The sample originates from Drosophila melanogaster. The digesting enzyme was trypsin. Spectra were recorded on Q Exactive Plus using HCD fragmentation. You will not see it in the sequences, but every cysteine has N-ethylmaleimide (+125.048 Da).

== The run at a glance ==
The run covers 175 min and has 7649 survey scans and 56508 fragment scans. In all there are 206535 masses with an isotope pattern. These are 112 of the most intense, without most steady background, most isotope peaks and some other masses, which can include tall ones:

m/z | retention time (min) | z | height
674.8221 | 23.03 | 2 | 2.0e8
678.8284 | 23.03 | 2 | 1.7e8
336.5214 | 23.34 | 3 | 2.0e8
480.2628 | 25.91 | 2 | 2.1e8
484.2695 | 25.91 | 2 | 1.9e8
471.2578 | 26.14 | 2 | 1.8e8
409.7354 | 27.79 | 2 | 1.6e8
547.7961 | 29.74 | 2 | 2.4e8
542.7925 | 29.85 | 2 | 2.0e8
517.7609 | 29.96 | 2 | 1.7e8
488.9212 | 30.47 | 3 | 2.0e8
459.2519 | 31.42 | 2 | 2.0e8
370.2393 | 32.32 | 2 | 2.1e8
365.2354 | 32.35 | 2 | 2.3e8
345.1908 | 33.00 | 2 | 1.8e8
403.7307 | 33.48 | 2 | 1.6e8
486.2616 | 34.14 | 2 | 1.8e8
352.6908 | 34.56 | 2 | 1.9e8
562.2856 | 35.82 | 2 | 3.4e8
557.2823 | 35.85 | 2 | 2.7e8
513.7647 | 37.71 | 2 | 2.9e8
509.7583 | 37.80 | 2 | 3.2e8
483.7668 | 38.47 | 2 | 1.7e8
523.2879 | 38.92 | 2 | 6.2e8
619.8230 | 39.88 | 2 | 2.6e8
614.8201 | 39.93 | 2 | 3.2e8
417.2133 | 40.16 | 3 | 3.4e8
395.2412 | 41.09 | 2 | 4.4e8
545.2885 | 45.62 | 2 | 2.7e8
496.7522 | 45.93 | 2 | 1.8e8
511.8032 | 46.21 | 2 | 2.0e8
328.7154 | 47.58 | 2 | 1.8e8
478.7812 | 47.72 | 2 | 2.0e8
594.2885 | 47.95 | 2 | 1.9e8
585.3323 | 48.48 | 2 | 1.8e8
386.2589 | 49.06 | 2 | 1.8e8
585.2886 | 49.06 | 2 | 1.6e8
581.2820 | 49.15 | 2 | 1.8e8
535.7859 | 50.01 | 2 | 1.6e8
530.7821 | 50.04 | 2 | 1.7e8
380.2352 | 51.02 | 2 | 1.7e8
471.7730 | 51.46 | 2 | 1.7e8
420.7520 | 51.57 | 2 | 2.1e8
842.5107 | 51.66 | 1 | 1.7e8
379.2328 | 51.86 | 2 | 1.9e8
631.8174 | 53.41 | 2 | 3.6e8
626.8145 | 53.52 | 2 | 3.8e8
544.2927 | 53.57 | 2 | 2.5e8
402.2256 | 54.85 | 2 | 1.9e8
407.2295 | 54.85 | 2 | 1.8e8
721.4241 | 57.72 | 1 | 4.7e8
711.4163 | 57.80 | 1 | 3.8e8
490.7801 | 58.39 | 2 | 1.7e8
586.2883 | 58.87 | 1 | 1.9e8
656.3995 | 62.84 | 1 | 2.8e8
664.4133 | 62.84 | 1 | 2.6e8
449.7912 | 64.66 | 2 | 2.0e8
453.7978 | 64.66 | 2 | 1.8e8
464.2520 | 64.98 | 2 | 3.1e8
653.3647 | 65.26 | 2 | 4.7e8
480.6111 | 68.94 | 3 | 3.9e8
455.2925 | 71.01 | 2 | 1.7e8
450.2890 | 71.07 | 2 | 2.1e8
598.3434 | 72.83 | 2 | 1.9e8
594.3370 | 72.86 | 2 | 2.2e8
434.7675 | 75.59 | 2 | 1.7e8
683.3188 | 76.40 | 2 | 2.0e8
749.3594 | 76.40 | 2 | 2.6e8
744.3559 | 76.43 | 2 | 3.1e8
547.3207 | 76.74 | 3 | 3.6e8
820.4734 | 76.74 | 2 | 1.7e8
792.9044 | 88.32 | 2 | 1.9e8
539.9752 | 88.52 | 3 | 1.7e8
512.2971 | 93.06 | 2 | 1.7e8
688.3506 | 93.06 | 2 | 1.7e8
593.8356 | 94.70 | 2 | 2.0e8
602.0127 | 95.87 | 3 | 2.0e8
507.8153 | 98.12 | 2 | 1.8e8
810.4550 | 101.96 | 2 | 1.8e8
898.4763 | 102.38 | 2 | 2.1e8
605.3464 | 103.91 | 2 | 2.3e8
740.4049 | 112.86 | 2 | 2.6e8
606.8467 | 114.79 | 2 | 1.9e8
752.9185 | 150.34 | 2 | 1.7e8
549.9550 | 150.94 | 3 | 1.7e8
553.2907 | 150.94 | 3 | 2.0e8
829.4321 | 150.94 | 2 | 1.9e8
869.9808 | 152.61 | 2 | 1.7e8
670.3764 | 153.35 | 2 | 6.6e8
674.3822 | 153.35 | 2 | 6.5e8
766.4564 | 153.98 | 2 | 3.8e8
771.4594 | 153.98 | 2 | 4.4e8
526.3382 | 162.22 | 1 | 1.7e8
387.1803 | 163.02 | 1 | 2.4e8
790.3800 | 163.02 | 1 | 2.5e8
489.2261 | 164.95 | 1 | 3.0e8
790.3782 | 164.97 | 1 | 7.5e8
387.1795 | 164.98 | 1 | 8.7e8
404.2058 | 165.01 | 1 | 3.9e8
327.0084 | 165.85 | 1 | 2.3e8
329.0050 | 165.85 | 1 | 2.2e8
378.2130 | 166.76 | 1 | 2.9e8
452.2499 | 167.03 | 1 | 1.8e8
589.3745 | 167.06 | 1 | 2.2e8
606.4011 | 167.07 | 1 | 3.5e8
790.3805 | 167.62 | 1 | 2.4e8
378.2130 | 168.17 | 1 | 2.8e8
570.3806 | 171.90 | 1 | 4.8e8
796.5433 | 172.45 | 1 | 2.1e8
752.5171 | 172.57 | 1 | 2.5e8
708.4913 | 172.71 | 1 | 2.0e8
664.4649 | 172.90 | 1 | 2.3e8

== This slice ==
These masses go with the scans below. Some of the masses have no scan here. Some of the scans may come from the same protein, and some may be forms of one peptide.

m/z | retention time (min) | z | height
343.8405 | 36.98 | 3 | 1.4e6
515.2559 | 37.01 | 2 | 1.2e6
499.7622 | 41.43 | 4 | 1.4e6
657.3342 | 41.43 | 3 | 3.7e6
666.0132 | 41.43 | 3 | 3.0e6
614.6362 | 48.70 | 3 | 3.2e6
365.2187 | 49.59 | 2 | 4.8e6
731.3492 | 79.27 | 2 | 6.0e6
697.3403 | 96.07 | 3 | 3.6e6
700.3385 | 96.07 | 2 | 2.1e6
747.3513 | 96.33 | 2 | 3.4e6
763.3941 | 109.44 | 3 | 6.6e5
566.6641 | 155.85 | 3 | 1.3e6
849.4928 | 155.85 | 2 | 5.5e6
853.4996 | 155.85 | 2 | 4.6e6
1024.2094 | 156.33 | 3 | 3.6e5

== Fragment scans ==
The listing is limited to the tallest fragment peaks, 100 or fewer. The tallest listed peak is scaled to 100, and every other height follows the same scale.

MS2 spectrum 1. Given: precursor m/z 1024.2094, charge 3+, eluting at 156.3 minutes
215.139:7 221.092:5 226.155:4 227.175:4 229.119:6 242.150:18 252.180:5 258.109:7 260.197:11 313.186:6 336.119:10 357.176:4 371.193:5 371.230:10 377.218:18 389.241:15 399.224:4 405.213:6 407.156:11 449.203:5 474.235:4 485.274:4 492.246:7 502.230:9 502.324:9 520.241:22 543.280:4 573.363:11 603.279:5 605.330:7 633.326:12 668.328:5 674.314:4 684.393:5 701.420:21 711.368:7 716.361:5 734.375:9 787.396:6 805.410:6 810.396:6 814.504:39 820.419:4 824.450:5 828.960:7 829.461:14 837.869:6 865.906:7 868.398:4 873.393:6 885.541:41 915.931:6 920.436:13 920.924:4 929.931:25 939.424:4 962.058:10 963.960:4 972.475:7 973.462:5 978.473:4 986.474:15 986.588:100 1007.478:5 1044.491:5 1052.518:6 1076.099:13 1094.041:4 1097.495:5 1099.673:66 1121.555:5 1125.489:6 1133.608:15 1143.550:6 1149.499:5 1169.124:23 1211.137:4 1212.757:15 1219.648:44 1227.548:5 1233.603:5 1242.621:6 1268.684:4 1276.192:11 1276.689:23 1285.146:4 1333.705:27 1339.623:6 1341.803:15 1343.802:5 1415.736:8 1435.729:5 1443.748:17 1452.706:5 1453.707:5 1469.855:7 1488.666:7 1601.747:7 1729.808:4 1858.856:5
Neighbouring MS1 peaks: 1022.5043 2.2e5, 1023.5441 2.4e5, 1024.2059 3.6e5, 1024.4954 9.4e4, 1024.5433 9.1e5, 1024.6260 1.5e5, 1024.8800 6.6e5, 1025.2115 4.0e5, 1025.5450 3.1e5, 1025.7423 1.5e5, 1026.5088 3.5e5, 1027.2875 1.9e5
Leading candidate: LAGYDLTADCPKDIQEIITALQAIELK [99%]
Source protein: SD01637p (Paip1, Q7K581)
Ions assigned: 215.139 internal-LT, 221.092 internal-GY, 226.155 internal-PK, 227.175 internal-II, 229.119 internal-DL, 242.150 b3, 258.109 internal-QE, 260.197 y2, 313.186 internal-ALQ, 336.119 internal-GYD, 357.176 internal-DIQ, 371.193 internal-IQE, 371.230 y3-18, 377.218 a4, 389.241 y3, 405.213 b4, 407.156 internal-AGYD, 449.203 internal-GYDL, 485.274 internal-KDIQ, 492.246 a5, 502.230 b5-18, 502.324 y4, 520.241 b5, 573.363 y5, 605.330 a6, 633.326 b6, 684.393 y6-17, 701.420 y6, 711.368 internal-PKDIQE, 716.361 b7-18, 734.375 b7, 787.396 b8-18, 805.410 b8, 814.504 y7, 885.541 y8, 920.436 b9, 920.924 b16-18(2+), 929.931 b16(2+), 962.058 y17(2+), 986.474 b17(2+), 986.588 y9, 1076.099 y18(2+), 1099.673 y10, 1133.608 y19(2+), 1169.124 y20(2+), 1211.137 y21-17(2+), 1212.757 y11, 1219.648 y21(2+), 1276.192 y22(2+), 1276.689 y22(2+) 13C, 1285.146 b23(2+), 1333.705 y23(2+), 1341.803 y12, 1443.748 y25(2+), 1469.855 y13, 1488.666 b13, 1601.747 b14, 1729.808 b15, 1858.856 b16

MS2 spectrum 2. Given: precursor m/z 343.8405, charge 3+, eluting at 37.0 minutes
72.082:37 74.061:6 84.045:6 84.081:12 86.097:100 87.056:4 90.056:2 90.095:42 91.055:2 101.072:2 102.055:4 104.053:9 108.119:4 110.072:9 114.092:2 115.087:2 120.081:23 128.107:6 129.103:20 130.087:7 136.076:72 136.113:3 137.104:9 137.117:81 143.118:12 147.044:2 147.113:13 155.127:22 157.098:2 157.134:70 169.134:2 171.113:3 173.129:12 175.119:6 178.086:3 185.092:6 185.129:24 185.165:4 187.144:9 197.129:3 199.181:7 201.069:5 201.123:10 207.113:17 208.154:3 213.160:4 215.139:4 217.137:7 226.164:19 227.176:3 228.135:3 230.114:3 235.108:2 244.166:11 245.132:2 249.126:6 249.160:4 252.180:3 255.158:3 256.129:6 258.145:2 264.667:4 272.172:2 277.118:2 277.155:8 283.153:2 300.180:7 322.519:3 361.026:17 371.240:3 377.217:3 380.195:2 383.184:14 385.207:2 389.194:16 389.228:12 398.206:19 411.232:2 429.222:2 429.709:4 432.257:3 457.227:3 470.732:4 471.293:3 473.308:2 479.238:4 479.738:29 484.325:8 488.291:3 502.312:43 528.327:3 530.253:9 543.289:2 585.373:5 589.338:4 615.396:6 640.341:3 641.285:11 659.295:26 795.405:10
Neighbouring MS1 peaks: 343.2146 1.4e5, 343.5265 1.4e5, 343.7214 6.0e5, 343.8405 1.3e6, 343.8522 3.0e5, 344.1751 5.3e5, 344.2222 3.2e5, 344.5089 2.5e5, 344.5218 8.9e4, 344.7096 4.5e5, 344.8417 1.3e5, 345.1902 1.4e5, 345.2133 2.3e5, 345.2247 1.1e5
Leading candidate: AYK[Label:13C(6)15N(2)]EFCK[Label:13C(6)15N(2)] [99%]
Source protein: SD01637p (Paip1, Q7K581)
Ions assigned: 84.045 Imm-E-18, 102.055 Imm-E, 120.081 Imm-F, 136.076 Imm-Y, 137.117 y1-18, 155.127 y1, 207.113 a2, 235.108 b2, 383.184 y2, 398.206 y5(2+), 429.222 internal-YK[Label:13C(6)15N(2)]E, 470.732 y6-18(2+), 479.738 y6(2+), 530.253 y3, 641.285 y4-18, 659.295 y4, 795.405 y5

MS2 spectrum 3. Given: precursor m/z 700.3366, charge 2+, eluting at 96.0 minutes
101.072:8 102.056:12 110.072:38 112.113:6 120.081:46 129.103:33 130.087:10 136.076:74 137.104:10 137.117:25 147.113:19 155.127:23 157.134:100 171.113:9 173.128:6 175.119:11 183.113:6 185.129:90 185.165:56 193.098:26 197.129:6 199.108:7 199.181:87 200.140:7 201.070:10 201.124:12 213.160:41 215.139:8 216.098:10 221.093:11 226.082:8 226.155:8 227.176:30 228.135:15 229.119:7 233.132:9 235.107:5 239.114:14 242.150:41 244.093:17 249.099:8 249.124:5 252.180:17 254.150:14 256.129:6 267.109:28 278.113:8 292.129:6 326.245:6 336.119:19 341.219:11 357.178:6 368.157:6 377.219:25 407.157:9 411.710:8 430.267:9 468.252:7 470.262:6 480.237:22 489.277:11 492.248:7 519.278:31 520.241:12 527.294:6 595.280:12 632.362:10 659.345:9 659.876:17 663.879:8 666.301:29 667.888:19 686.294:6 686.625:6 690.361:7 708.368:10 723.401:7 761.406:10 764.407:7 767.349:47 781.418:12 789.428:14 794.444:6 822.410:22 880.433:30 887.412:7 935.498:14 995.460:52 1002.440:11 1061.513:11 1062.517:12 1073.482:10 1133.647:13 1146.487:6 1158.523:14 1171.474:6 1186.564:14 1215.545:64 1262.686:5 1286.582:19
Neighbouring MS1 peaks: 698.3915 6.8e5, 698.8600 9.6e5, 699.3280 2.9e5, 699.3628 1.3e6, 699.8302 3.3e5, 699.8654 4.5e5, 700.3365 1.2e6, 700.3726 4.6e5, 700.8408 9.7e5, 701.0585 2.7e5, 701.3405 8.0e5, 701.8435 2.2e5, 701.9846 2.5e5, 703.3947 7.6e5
Leading candidate: LAGYDLTADCPK[Label:13C(6)15N(2)] [99%]
Source protein: SD01637p (Paip1, Q7K581)
Ions assigned: 136.076 Imm-Y, 137.117 y1-18, 155.127 y1, 157.134 a2, 185.129 b2, 242.150 b3, 252.180 y2, 292.129 internal-AGY, 336.119 internal-GYD, 407.157 internal-AGYD, 480.237 y3, 492.248 a5, 520.241 b5, 666.301 y5, 767.349 y6, 880.433 y7, 995.460 y8, 1158.523 y9, 1215.545 y10, 1286.582 y11

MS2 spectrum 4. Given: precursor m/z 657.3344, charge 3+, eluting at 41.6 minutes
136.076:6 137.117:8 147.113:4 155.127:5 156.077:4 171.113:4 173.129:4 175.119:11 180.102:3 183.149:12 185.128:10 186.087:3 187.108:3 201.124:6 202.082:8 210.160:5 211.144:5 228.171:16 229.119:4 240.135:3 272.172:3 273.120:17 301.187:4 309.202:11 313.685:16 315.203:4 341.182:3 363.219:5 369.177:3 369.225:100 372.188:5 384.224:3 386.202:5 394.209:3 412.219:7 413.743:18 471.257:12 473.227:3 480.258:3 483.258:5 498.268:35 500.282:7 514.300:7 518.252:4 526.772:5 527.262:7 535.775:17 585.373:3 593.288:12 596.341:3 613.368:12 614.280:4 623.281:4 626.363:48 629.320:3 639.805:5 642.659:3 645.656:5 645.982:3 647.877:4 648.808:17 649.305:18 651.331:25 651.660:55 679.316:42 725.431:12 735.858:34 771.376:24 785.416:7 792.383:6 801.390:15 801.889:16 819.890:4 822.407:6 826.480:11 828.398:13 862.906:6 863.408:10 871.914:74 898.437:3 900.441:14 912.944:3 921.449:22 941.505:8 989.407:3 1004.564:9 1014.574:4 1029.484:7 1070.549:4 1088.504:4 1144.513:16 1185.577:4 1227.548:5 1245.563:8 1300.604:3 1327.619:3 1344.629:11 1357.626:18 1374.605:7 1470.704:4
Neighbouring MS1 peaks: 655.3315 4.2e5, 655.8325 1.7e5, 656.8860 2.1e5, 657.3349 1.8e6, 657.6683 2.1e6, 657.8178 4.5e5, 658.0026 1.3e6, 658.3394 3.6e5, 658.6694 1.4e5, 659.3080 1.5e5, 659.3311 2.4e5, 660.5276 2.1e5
Leading candidate: KVSNALGDDEDTVKEPPR [99%]
Source protein: SD01637p (Paip1, Q7K581)
Ions assigned: 171.113 internal-LG, 173.129 internal-TV-28, 175.119 y1, 185.128 internal-AL, 186.087 internal-NA, 187.108 internal-VS, 201.124 internal-TV, 202.082 internal-SN, 210.160 b2-18, 211.144 b2-17, 228.171 b2, 272.172 y2, 273.120 internal-SNA, 313.685 y5(2+), 315.203 b3, 363.219 y6(2+), 369.225 y3, 372.188 internal-VSNA, 386.202 internal-SNAL, 412.219 b4-17, 413.743 y7(2+), 471.257 y8(2+), 480.258 y4-18, 483.258 b5-17, 498.268 y4, 500.282 b5, 526.772 y9-18(2+), 527.262 y9-17(2+), 535.775 y9(2+), 585.373 a6, 593.288 y10(2+), 596.341 b6-17, 613.368 b6, 614.280 b12-18(2+), 623.281 b12(2+), 626.363 y5, 651.331 prec-18(3+), 651.660 prec-17(3+), 679.316 y12(2+), 725.431 y6, 735.858 y13(2+), 771.376 y14(2+), 785.416 b8, 792.383 b15-18(2+), 801.390 b15(2+), 801.889 b15(2+) 13C, 819.890 y15-17(2+), 826.480 y7, 828.398 y15(2+), 862.906 y16-18(2+), 863.408 y16-17(2+), 871.914 y16(2+), 898.437 b17(2+), 900.441 b9, 921.449 y17(2+), 941.505 y8, 1029.484 b10, 1070.549 y9, 1144.513 b11, 1185.577 y10, 1227.548 b12-18, 1245.563 b12, 1300.604 y11, 1344.629 b13, 1357.626 y12, 1470.704 y13

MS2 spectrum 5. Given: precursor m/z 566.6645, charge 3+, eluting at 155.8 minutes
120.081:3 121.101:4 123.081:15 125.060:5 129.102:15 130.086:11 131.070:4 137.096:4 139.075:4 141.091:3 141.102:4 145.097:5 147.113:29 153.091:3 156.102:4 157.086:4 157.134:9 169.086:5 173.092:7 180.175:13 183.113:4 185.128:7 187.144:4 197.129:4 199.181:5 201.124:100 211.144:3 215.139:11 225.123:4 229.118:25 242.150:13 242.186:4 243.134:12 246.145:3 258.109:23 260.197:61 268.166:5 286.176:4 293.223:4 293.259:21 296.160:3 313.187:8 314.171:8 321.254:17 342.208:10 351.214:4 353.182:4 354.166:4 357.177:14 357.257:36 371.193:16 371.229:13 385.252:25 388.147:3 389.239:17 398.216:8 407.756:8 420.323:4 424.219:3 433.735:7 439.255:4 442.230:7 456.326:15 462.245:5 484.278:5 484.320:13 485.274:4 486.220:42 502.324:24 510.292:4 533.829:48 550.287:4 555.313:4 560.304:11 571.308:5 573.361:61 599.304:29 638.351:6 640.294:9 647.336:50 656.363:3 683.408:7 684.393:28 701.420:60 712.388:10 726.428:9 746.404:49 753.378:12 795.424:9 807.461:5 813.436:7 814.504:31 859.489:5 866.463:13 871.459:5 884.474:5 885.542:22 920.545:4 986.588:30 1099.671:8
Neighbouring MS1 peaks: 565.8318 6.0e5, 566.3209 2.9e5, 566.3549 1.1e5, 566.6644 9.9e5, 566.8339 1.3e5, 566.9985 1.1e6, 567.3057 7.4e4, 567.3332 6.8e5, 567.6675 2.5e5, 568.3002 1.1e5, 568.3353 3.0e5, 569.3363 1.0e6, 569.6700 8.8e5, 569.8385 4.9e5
Against scan 1, this peptide measures about 1372.63 Da lighter. Recurring here: that scan's y3, y4, y5, y6, y7, y8, y9 and y10. Shifted by that mass: that scan's b14 to 229.118 (b2 here), b15 to 357.177 (b3 here), b16 to 486.220 (b4 here).
Leading candidate: DIQEIITALQAIELK [99%]
Source protein: SD01637p (Paip1, Q7K581)
Ions assigned: 129.102 y1-18, 130.086 y1-17, 145.097 internal-TA-28, 147.113 y1, 157.134 internal-AL-28, 173.092 internal-TA, 185.128 internal-AL, 187.144 internal-IT-28, 197.129 internal-IT-18, 201.124 a2, 215.139 internal-IT, 225.123 internal-EI-18, 229.118 b2, 242.150 internal-IQ, 242.186 y2-18, 243.134 internal-EI, 258.109 internal-QE, 260.197 y2, 268.166 internal-ITA-18, 286.176 internal-ITA, 296.160 internal-AIE-18, 313.187 internal-ALQ, 314.171 internal-AIE, 342.208 y6-18(2+), 351.214 y6(2+), 353.182 internal-IQE-18, 357.177 b3, 371.193 internal-IQE, 371.229 y3-18, 389.239 y3, 407.756 y7(2+), 442.230 internal-QAIE, 484.278 internal-IQEI, 486.220 b4, 502.324 y4, 571.308 a5, 573.361 y5, 599.304 b5, 683.408 y6-18, 684.393 y6-17, 701.420 y6, 712.388 b6, 726.428 y13-18(2+), 795.424 b7-18, 813.436 b7, 814.504 y7, 866.463 b8-18, 884.474 b8, 885.542 y8, 986.588 y9, 1099.671 y10

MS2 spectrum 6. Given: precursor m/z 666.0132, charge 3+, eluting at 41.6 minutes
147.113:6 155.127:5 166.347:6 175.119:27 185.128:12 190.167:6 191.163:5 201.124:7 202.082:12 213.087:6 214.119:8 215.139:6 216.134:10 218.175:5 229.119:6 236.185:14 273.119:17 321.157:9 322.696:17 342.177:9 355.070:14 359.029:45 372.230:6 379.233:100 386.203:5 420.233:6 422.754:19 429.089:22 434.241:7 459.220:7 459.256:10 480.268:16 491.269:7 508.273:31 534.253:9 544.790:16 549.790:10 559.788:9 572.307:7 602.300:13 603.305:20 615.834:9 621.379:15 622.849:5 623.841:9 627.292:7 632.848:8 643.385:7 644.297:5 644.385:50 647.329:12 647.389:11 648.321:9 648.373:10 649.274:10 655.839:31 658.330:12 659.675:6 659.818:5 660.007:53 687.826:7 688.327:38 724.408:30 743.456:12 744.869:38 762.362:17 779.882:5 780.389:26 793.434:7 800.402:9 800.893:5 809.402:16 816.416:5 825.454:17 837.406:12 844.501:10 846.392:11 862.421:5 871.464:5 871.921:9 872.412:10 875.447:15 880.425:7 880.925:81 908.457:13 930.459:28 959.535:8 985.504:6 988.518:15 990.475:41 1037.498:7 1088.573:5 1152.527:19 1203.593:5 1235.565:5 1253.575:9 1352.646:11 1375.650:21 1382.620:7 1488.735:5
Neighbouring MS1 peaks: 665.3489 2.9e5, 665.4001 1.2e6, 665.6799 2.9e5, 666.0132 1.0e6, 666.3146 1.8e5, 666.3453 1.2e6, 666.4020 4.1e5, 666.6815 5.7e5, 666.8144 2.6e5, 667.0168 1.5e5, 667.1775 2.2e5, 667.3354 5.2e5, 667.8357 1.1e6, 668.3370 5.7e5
Leading candidate: K[Label:13C(6)15N(2)]VSNALGDDEDTVK[Label:13C(6)15N(2)]EPPR[Label:13C(6)15N(4)] [99%]
Source protein: SD01637p (Paip1, Q7K581)
Ions assigned: 185.128 y1, 201.124 internal-TV, 202.082 internal-SN, 218.175 b2-18, 236.185 b2, 273.119 internal-SNA, 322.696 y5(2+), 372.230 y6(2+), 379.233 y3, 386.203 internal-SNAL, 420.233 b4-17, 422.754 y7(2+), 480.268 y8(2+), 491.269 b5-17, 508.273 y4, 544.790 y9(2+), 602.300 y10(2+), 621.379 b6, 627.292 b12(2+), 644.385 y5, 659.818 y11(2+), 660.007 prec-18(3+), 688.327 y12(2+), 743.456 y6, 780.389 y14(2+), 793.434 b8, 800.402 b15-18(2+), 800.893 b15-17(2+), 809.402 b15(2+), 837.406 y15(2+), 844.501 y7, 871.921 y16-18(2+), 872.412 y16-17(2+), 880.925 y16(2+), 908.457 b9, 930.459 y17(2+), 959.535 y8, 1037.498 b10, 1088.573 y9, 1152.527 b11, 1203.593 y10, 1235.565 b12-18, 1253.575 b12, 1352.646 b13, 1375.650 y12

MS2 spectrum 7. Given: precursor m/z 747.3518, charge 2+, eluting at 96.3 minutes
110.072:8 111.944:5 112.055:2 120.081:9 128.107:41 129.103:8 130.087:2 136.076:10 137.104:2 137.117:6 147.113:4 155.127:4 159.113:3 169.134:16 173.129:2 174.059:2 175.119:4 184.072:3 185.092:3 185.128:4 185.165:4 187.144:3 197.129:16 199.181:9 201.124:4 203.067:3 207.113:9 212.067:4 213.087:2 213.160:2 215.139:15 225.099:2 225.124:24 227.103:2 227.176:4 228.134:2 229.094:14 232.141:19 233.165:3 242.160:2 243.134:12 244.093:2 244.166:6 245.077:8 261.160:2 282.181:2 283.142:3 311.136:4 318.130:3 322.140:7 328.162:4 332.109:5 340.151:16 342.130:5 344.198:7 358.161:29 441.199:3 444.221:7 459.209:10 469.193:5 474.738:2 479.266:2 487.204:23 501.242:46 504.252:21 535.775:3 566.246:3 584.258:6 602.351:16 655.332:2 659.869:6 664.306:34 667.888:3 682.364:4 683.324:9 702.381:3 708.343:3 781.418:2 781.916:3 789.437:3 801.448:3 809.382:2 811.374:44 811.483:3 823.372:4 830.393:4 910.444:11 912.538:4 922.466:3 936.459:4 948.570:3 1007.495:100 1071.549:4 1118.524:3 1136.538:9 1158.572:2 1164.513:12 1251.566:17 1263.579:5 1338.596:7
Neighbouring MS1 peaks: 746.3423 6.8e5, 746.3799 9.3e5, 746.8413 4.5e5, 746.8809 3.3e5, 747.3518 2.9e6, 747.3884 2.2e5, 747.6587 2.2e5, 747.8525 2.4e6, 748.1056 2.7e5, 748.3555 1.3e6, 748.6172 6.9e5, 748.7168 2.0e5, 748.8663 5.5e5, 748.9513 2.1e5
Leading candidate: [Acetyl]-LSDEPVFYGPDGR [85%]
Source protein: SD01637p (Paip1, Q7K581)
Ions assigned: 120.081 Imm-F, 128.107 a1, 136.076 Imm-Y, 169.134 internal-PV-28, 175.119 y1, 185.092 internal-PD-28, 197.129 internal-PV, 203.067 internal-SD, 213.087 internal-PD, 215.139 a2, 225.124 b2-18, 227.103 internal-EP, 232.141 y2, 243.134 b2, 245.077 internal-DE, 332.109 internal-SDE, 340.151 b3-18, 342.130 internal-DEP, 344.198 internal-PVF, 358.161 b3, 441.199 internal-DEPV, 444.221 y4, 459.209 a4, 469.193 b4-18, 487.204 b4, 501.242 y5, 504.252 y9(2+), 566.246 b5-18, 584.258 b5, 655.332 a6, 664.306 y6, 683.324 b6, 811.374 y7, 830.393 b7, 910.444 y8, 1007.495 y9, 1118.524 y10-18, 1136.538 y10, 1251.566 y11, 1338.596 y12

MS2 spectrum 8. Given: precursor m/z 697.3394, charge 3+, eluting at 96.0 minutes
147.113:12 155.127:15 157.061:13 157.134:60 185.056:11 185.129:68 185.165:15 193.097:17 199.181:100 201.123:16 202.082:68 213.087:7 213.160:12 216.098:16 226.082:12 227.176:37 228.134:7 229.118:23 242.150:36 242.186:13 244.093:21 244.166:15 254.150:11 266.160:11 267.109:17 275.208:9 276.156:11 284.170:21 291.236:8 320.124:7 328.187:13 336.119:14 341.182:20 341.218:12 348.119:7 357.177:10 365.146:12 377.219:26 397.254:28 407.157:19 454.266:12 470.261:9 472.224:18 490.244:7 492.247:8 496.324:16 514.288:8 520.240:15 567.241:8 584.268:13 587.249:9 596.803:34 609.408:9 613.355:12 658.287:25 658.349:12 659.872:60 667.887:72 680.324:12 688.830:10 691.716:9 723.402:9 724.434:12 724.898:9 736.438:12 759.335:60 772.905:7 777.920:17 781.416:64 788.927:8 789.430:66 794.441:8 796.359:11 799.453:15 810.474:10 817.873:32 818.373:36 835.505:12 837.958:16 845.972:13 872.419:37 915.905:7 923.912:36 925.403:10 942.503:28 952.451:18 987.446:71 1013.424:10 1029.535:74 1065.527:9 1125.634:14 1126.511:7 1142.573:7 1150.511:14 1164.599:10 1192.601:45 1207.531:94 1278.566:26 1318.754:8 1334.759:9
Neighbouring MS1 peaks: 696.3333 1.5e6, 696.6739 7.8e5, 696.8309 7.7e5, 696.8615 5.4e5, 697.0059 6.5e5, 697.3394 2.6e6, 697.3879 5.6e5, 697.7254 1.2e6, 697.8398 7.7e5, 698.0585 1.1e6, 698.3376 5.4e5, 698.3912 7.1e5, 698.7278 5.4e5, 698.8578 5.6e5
Leading candidate: CQTLKLAGYDLTADCPK [99%]
Source protein: SD01637p (Paip1, Q7K581)
Ions assigned: 147.113 y1, 244.166 y2, 472.224 y3, 567.241 y9-17(2+), 587.249 y4, 658.287 y5, 759.335 y6, 872.419 y7, 987.446 y8, 1150.511 y9, 1207.531 y10, 1278.566 y11

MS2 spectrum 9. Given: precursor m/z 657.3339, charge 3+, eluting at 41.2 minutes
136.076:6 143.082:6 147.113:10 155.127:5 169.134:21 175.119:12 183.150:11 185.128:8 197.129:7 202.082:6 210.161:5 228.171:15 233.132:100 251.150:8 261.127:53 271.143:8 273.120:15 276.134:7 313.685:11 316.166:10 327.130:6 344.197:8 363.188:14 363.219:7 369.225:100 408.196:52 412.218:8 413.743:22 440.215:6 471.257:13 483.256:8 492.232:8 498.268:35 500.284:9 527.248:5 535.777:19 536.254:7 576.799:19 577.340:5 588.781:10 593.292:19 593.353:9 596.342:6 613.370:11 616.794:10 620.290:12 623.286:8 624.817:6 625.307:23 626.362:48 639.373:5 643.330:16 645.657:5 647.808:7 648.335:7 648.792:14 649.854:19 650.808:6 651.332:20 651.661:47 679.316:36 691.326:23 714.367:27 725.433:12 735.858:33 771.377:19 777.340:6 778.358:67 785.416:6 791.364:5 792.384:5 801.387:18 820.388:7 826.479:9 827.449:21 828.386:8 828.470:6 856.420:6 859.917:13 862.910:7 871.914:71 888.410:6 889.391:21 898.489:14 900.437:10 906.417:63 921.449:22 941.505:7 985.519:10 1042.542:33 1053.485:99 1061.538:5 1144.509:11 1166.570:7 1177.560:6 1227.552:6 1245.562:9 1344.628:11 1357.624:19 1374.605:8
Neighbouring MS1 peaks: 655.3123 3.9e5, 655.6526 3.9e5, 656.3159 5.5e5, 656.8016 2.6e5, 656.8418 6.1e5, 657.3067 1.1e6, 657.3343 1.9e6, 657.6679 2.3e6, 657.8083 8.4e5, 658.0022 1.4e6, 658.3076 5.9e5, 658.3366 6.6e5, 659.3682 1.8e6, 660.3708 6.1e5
Same precursor as scan 4 and at about the same time. Shared peaks include scan 4's y9(2+), y10(2+), y12, y12(2+), y13(2+), y14(2+), y16(2+) and y17(2+).
Leading candidate: KVSNALGDDEDTVKEPPR [99%]
Source protein: SD01637p (Paip1, Q7K581)
Ions assigned: 175.119 y1, 185.128 internal-AL, 202.082 internal-SN, 210.161 b2-18, 228.171 b2, 273.120 internal-SNA, 313.685 y5(2+), 363.219 y6(2+), 369.225 y3, 412.218 b4-17, 413.743 y7(2+), 471.257 y8(2+), 483.256 b5-17, 498.268 y4, 500.284 b5, 535.777 y9(2+), 593.292 y10(2+), 596.342 b6-17, 613.370 b6, 623.286 b12(2+), 626.362 y5, 650.808 y11(2+), 651.332 prec-18(3+), 651.661 prec-17(3+), 679.316 y12(2+), 725.433 y6, 735.858 y13(2+), 771.377 y14(2+), 785.416 b8, 792.384 b15-18(2+), 801.387 b15(2+), 826.479 y7, 862.910 y16-18(2+), 871.914 y16(2+), 900.437 b9, 921.449 y17(2+), 941.505 y8, 1144.509 b11, 1227.552 b12-18, 1245.562 b12, 1344.628 b13, 1357.624 y12
Probably co-isolated: M[Oxidation]LFQSAQESEK (2+, m/z 657.31): 147.113 y1, 261.127 b2, 363.188 y3, 408.196 b3, 492.232 y4, 536.254 b4, 620.290 y5, 691.326 y6, 778.358 y7, 906.417 y8, 1053.485 y9, 1166.570 y10

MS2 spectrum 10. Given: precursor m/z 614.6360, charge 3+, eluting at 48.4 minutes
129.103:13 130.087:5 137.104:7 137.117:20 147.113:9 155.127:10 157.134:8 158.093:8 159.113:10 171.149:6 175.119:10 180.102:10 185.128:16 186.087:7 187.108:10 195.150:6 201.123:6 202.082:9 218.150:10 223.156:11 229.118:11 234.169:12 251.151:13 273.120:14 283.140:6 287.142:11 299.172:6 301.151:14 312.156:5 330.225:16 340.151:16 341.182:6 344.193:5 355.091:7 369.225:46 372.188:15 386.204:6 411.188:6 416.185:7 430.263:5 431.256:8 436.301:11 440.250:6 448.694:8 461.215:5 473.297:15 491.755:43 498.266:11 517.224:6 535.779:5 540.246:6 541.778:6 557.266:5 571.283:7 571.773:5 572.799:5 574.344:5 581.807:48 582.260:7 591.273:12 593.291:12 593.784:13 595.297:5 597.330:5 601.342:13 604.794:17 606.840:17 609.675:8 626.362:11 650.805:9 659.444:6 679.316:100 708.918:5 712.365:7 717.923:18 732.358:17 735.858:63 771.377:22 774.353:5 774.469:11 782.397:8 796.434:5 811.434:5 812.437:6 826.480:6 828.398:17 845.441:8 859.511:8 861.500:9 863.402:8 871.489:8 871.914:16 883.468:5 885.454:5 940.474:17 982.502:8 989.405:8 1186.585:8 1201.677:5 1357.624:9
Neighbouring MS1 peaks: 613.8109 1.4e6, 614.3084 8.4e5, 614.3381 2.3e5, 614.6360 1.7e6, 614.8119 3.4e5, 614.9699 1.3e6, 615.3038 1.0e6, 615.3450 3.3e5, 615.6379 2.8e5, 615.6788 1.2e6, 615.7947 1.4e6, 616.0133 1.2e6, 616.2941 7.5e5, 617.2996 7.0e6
Compared with scan 9, this peptide measures about 128.09 Da lighter. Shared peaks include that scan's y9(2+), y10(2+), y11(2+), y12, y12(2+), y13(2+), y14(2+) and y16(2+). Shifted by that mass: scan 9's b5 to 372.188 (b4 here).
Leading candidate: VSNALGDDEDTVKEPPR [99%]
Source protein: SD01637p (Paip1, Q7K581)
Ions assigned: 158.093 y1-17, 159.113 a2, 175.119 y1, 187.108 b2, 273.120 internal-SNA, 283.140 b3-18, 299.172 internal-NAL, 301.151 b3, 344.193 a4, 369.225 y3, 372.188 b4, 386.204 internal-SNAL, 498.266 y4, 535.779 y9(2+), 593.291 y10(2+), 626.362 y5, 650.805 y11(2+), 679.316 y12(2+), 735.858 y13(2+), 771.377 y14(2+), 826.480 y7, 828.398 y15(2+), 863.402 y16-17(2+), 871.914 y16(2+), 1357.624 y12

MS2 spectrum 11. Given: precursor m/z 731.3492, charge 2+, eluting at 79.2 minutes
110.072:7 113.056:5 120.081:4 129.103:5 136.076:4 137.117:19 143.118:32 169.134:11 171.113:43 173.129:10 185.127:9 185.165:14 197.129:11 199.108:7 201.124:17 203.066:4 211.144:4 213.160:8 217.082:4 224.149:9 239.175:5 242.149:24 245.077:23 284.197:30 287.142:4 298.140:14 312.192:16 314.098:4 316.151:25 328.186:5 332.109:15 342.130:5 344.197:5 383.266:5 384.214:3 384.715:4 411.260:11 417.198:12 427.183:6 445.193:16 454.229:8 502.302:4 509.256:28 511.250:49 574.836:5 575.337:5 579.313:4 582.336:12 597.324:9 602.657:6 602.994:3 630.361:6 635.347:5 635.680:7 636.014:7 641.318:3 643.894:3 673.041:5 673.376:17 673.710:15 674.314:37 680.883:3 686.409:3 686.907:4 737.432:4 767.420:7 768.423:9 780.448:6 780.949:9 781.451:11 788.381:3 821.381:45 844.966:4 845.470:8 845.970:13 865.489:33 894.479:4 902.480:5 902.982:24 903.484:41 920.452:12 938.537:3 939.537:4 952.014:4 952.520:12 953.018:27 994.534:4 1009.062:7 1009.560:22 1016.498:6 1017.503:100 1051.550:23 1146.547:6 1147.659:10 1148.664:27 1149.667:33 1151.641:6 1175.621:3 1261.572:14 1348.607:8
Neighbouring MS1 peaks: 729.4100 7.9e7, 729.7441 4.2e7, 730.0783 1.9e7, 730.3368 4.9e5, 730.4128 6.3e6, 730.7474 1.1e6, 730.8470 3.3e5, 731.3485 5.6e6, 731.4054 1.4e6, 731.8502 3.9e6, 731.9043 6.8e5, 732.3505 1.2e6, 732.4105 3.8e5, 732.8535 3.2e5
Leading candidate: LSDEPVFYGPDGR[Label:13C(6)15N(4)] [99%]
Source protein: SD01637p (Paip1, Q7K581)
Ions assigned: 120.081 Imm-F, 136.076 Imm-Y, 173.129 a2, 185.127 y1, 201.124 b2, 242.149 y2, 298.140 b3-18, 314.098 internal-SDE-18, 316.151 b3, 332.109 internal-SDE, 342.130 internal-DEP, 344.197 internal-PVF, 417.198 a4, 427.183 b4-18, 445.193 b4, 454.229 y4, 509.256 y9(2+), 511.250 y5, 641.318 b6, 674.314 y6, 788.381 b7, 821.381 y7, 920.452 y8, 1017.503 y9, 1146.547 y10, 1261.572 y11, 1348.607 y12

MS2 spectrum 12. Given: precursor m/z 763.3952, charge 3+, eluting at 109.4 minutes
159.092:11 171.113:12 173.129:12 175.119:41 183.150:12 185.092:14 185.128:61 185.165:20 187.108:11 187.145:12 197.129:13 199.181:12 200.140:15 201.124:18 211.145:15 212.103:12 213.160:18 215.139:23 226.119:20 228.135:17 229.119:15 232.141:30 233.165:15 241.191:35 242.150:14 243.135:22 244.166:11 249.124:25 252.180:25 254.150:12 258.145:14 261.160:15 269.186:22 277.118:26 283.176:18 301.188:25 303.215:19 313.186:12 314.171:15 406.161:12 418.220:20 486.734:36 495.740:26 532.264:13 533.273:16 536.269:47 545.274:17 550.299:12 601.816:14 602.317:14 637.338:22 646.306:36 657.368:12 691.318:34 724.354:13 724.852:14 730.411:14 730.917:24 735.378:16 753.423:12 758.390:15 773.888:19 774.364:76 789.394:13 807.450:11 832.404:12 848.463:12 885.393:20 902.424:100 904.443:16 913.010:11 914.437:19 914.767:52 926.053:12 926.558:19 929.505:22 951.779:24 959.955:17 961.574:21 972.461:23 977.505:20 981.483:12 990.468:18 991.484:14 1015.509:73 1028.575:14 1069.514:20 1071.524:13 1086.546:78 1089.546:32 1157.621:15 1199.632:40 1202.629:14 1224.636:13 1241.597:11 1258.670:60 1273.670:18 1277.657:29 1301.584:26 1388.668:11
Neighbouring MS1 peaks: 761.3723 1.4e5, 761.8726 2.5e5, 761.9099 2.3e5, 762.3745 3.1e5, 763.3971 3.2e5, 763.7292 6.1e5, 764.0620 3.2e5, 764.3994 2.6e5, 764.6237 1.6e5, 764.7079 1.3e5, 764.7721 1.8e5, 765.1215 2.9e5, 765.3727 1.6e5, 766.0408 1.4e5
Leading candidate: SPGKYPMAASVIALQQNNWGR [99%]
Source protein: SD01637p (Paip1, Q7K581)
Ions assigned: 159.092 Imm-W, 175.119 y1, 185.092 b2, 232.141 y2, 258.145 internal-ASV, 283.176 internal-PGK, 313.186 internal-ALQ, 418.220 y3, 486.734 b10-18(2+), 495.740 b10(2+), 532.264 y4, 533.273 b5, 536.269 b11-18(2+), 545.274 b11(2+), 601.816 b12(2+), 602.317 b12(2+) 13C, 637.338 b13(2+), 646.306 y5, 774.364 y6, 832.404 b8, 885.393 y7-17, 902.424 y7, 972.461 b10-18, 990.468 b10, 1015.509 y8, 1069.514 y9-17, 1071.524 b11-18, 1086.546 y9, 1089.546 b11, 1199.632 y10, 1202.629 b12, 1273.670 b13

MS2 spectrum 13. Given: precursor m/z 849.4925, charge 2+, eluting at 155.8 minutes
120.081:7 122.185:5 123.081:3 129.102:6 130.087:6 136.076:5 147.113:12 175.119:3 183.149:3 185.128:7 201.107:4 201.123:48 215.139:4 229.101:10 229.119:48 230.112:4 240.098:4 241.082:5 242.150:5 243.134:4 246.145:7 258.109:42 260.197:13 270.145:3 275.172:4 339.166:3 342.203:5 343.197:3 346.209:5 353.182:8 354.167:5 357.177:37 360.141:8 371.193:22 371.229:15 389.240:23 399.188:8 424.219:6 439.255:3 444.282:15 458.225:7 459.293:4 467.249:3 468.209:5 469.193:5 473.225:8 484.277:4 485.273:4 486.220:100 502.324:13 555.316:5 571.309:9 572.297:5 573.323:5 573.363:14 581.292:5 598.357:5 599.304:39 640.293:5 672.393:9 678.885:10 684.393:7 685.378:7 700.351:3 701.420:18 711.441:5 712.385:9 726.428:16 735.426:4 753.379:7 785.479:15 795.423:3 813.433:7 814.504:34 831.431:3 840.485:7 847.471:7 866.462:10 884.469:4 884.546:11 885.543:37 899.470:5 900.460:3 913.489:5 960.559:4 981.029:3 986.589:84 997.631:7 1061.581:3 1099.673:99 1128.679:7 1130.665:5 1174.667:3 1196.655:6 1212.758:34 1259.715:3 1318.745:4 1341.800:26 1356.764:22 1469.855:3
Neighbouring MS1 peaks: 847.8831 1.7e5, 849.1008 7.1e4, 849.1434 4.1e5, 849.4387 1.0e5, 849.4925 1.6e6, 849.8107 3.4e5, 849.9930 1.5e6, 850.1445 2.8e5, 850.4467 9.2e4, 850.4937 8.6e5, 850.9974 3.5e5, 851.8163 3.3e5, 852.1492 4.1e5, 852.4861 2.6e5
Same neutral mass as scan 5, at another charge and at about the same time. Recurring here: scan 5's y3, y4, y5, y6, y7, y8, y9 and y10.
Leading candidate: DIQEIITALQAIELK [99%]
Source protein: SD01637p (Paip1, Q7K581)
Ions assigned: 129.102 y1-18, 130.087 y1-17, 147.113 y1, 185.128 internal-AL, 201.123 a2, 215.139 internal-IT, 229.119 b2, 230.112 internal-QE-28, 240.098 internal-QE-18, 242.150 internal-IQ, 243.134 internal-EI, 258.109 internal-QE, 260.197 y2, 339.166 b3-18, 353.182 internal-IQE-18, 357.177 b3, 371.193 internal-IQE, 371.229 y3-18, 389.240 y3, 458.225 a4, 468.209 b4-18, 469.193 b4-17, 484.277 internal-IQEI, 486.220 b4, 502.324 y4, 571.309 a5, 573.363 y5, 581.292 b5-18, 599.304 b5, 684.393 y6-17, 701.420 y6, 712.385 b6, 726.428 y13-18(2+), 735.426 y13(2+), 795.423 b7-18, 813.433 b7, 814.504 y7, 840.485 prec-18(2+), 866.462 b8-18, 884.469 b8, 885.543 y8, 986.589 y9, 1099.673 y10, 1196.655 b11, 1212.758 y11, 1341.800 y12, 1469.855 y13

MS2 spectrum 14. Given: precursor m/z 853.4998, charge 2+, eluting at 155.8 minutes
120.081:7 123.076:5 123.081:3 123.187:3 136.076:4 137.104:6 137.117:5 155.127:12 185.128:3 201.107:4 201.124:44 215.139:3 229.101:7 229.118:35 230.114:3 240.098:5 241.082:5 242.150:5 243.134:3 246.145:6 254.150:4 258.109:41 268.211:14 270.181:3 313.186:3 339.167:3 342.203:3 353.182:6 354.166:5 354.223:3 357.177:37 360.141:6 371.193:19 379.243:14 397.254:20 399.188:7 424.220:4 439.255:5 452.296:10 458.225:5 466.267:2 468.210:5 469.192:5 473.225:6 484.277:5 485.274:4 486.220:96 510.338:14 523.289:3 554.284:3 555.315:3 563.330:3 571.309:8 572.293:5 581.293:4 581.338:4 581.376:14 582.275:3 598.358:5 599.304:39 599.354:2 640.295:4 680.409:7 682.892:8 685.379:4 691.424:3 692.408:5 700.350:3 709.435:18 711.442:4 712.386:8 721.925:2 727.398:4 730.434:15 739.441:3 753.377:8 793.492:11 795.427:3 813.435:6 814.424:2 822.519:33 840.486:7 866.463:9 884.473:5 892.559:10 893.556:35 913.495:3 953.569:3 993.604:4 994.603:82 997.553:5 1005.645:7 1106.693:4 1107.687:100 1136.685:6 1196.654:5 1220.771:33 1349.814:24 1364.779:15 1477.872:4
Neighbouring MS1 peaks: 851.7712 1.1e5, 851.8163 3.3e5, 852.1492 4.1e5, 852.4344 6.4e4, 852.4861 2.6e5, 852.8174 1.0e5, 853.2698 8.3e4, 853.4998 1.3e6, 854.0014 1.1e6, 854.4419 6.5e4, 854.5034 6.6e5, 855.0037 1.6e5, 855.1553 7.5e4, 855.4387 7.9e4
Compared with scan 5, this peptide measures about 8.01 Da heavier. Shared peaks include scan 5's b2, b3, b4, b5, b6, b7 and b8. Shifted by that mass: that scan's y1 to 155.127, y2 to 268.211, y3 to 397.254, y4 to 510.338, y5 to 581.376.
Leading candidate: DIQEIITALQAIELK[Label:13C(6)15N(2)] [99%]
Source protein: SD01637p (Paip1, Q7K581)
Ions assigned: 137.117 y1-18, 155.127 y1, 185.128 internal-AL, 201.124 a2, 215.139 internal-IT, 229.118 b2, 230.114 internal-QE-28, 240.098 internal-QE-18, 242.150 internal-IQ, 243.134 internal-EI, 258.109 internal-QE, 268.211 y2, 313.186 internal-ALQ, 339.167 b3-18, 353.182 internal-IQE-18, 357.177 b3, 371.193 internal-IQE, 379.243 y3-18, 397.254 y3, 458.225 a4, 468.210 b4-18, 469.192 b4-17, 484.277 internal-IQEI, 486.220 b4, 510.338 y4, 571.309 a5, 581.293 b5-18, 581.376 y5, 582.275 b5-17, 599.304 b5, 691.424 y6-18, 692.408 y6-17, 709.435 y6, 712.386 b6, 730.434 y13-18(2+), 739.441 y13(2+), 795.427 b7-18, 813.435 b7, 822.519 y7, 866.463 b8-18, 884.473 b8, 893.556 y8, 994.603 y9, 997.553 b9, 1107.687 y10, 1196.654 b11, 1220.771 y11, 1349.814 y12, 1477.872 y13

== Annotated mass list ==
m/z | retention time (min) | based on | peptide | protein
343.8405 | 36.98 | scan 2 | AYK[Label:13C(6)15N(2)]EFCK[Label:13C(6)15N(2)] | Paip1
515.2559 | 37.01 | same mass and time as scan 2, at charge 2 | AYK[Label:13C(6)15N(2)]EFCK[Label:13C(6)15N(2)] | Paip1
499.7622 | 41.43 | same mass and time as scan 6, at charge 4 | K[Label:13C(6)15N(2)]VSNALGDDEDTVK[Label:13C(6)15N(2)]EPPR[Label:13C(6)15N(4)] | Paip1
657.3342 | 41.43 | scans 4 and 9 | KVSNALGDDEDTVKEPPR | Paip1
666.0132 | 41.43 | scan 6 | K[Label:13C(6)15N(2)]VSNALGDDEDTVK[Label:13C(6)15N(2)]EPPR[Label:13C(6)15N(4)] | Paip1
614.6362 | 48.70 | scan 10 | VSNALGDDEDTVKEPPR | Paip1
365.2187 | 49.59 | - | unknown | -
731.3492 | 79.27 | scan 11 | LSDEPVFYGPDGR[Label:13C(6)15N(4)] | Paip1
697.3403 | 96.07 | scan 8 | CQTLKLAGYDLTADCPK | Paip1
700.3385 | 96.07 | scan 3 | LAGYDLTADCPK[Label:13C(6)15N(2)] | Paip1
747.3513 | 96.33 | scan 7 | [Acetyl]-LSDEPVFYGPDGR | Paip1
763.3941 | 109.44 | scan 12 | SPGKYPMAASVIALQQNNWGR | Paip1
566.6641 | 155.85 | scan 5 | DIQEIITALQAIELK | Paip1
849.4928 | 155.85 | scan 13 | DIQEIITALQAIELK | Paip1
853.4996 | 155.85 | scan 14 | DIQEIITALQAIELK[Label:13C(6)15N(2)] | Paip1
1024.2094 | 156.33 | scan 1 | LAGYDLTADCPKDIQEIITALQAIELK | Paip1

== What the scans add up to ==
- Scans 1, 2, 3, 4, 5, 6, 7, 8, 9, 10, 11, 12, 13 and 14: 9 peptides of SD01637p (Paip1, Q7K581). These scans cover residues 423-506 and 547-553 of its 559 residues.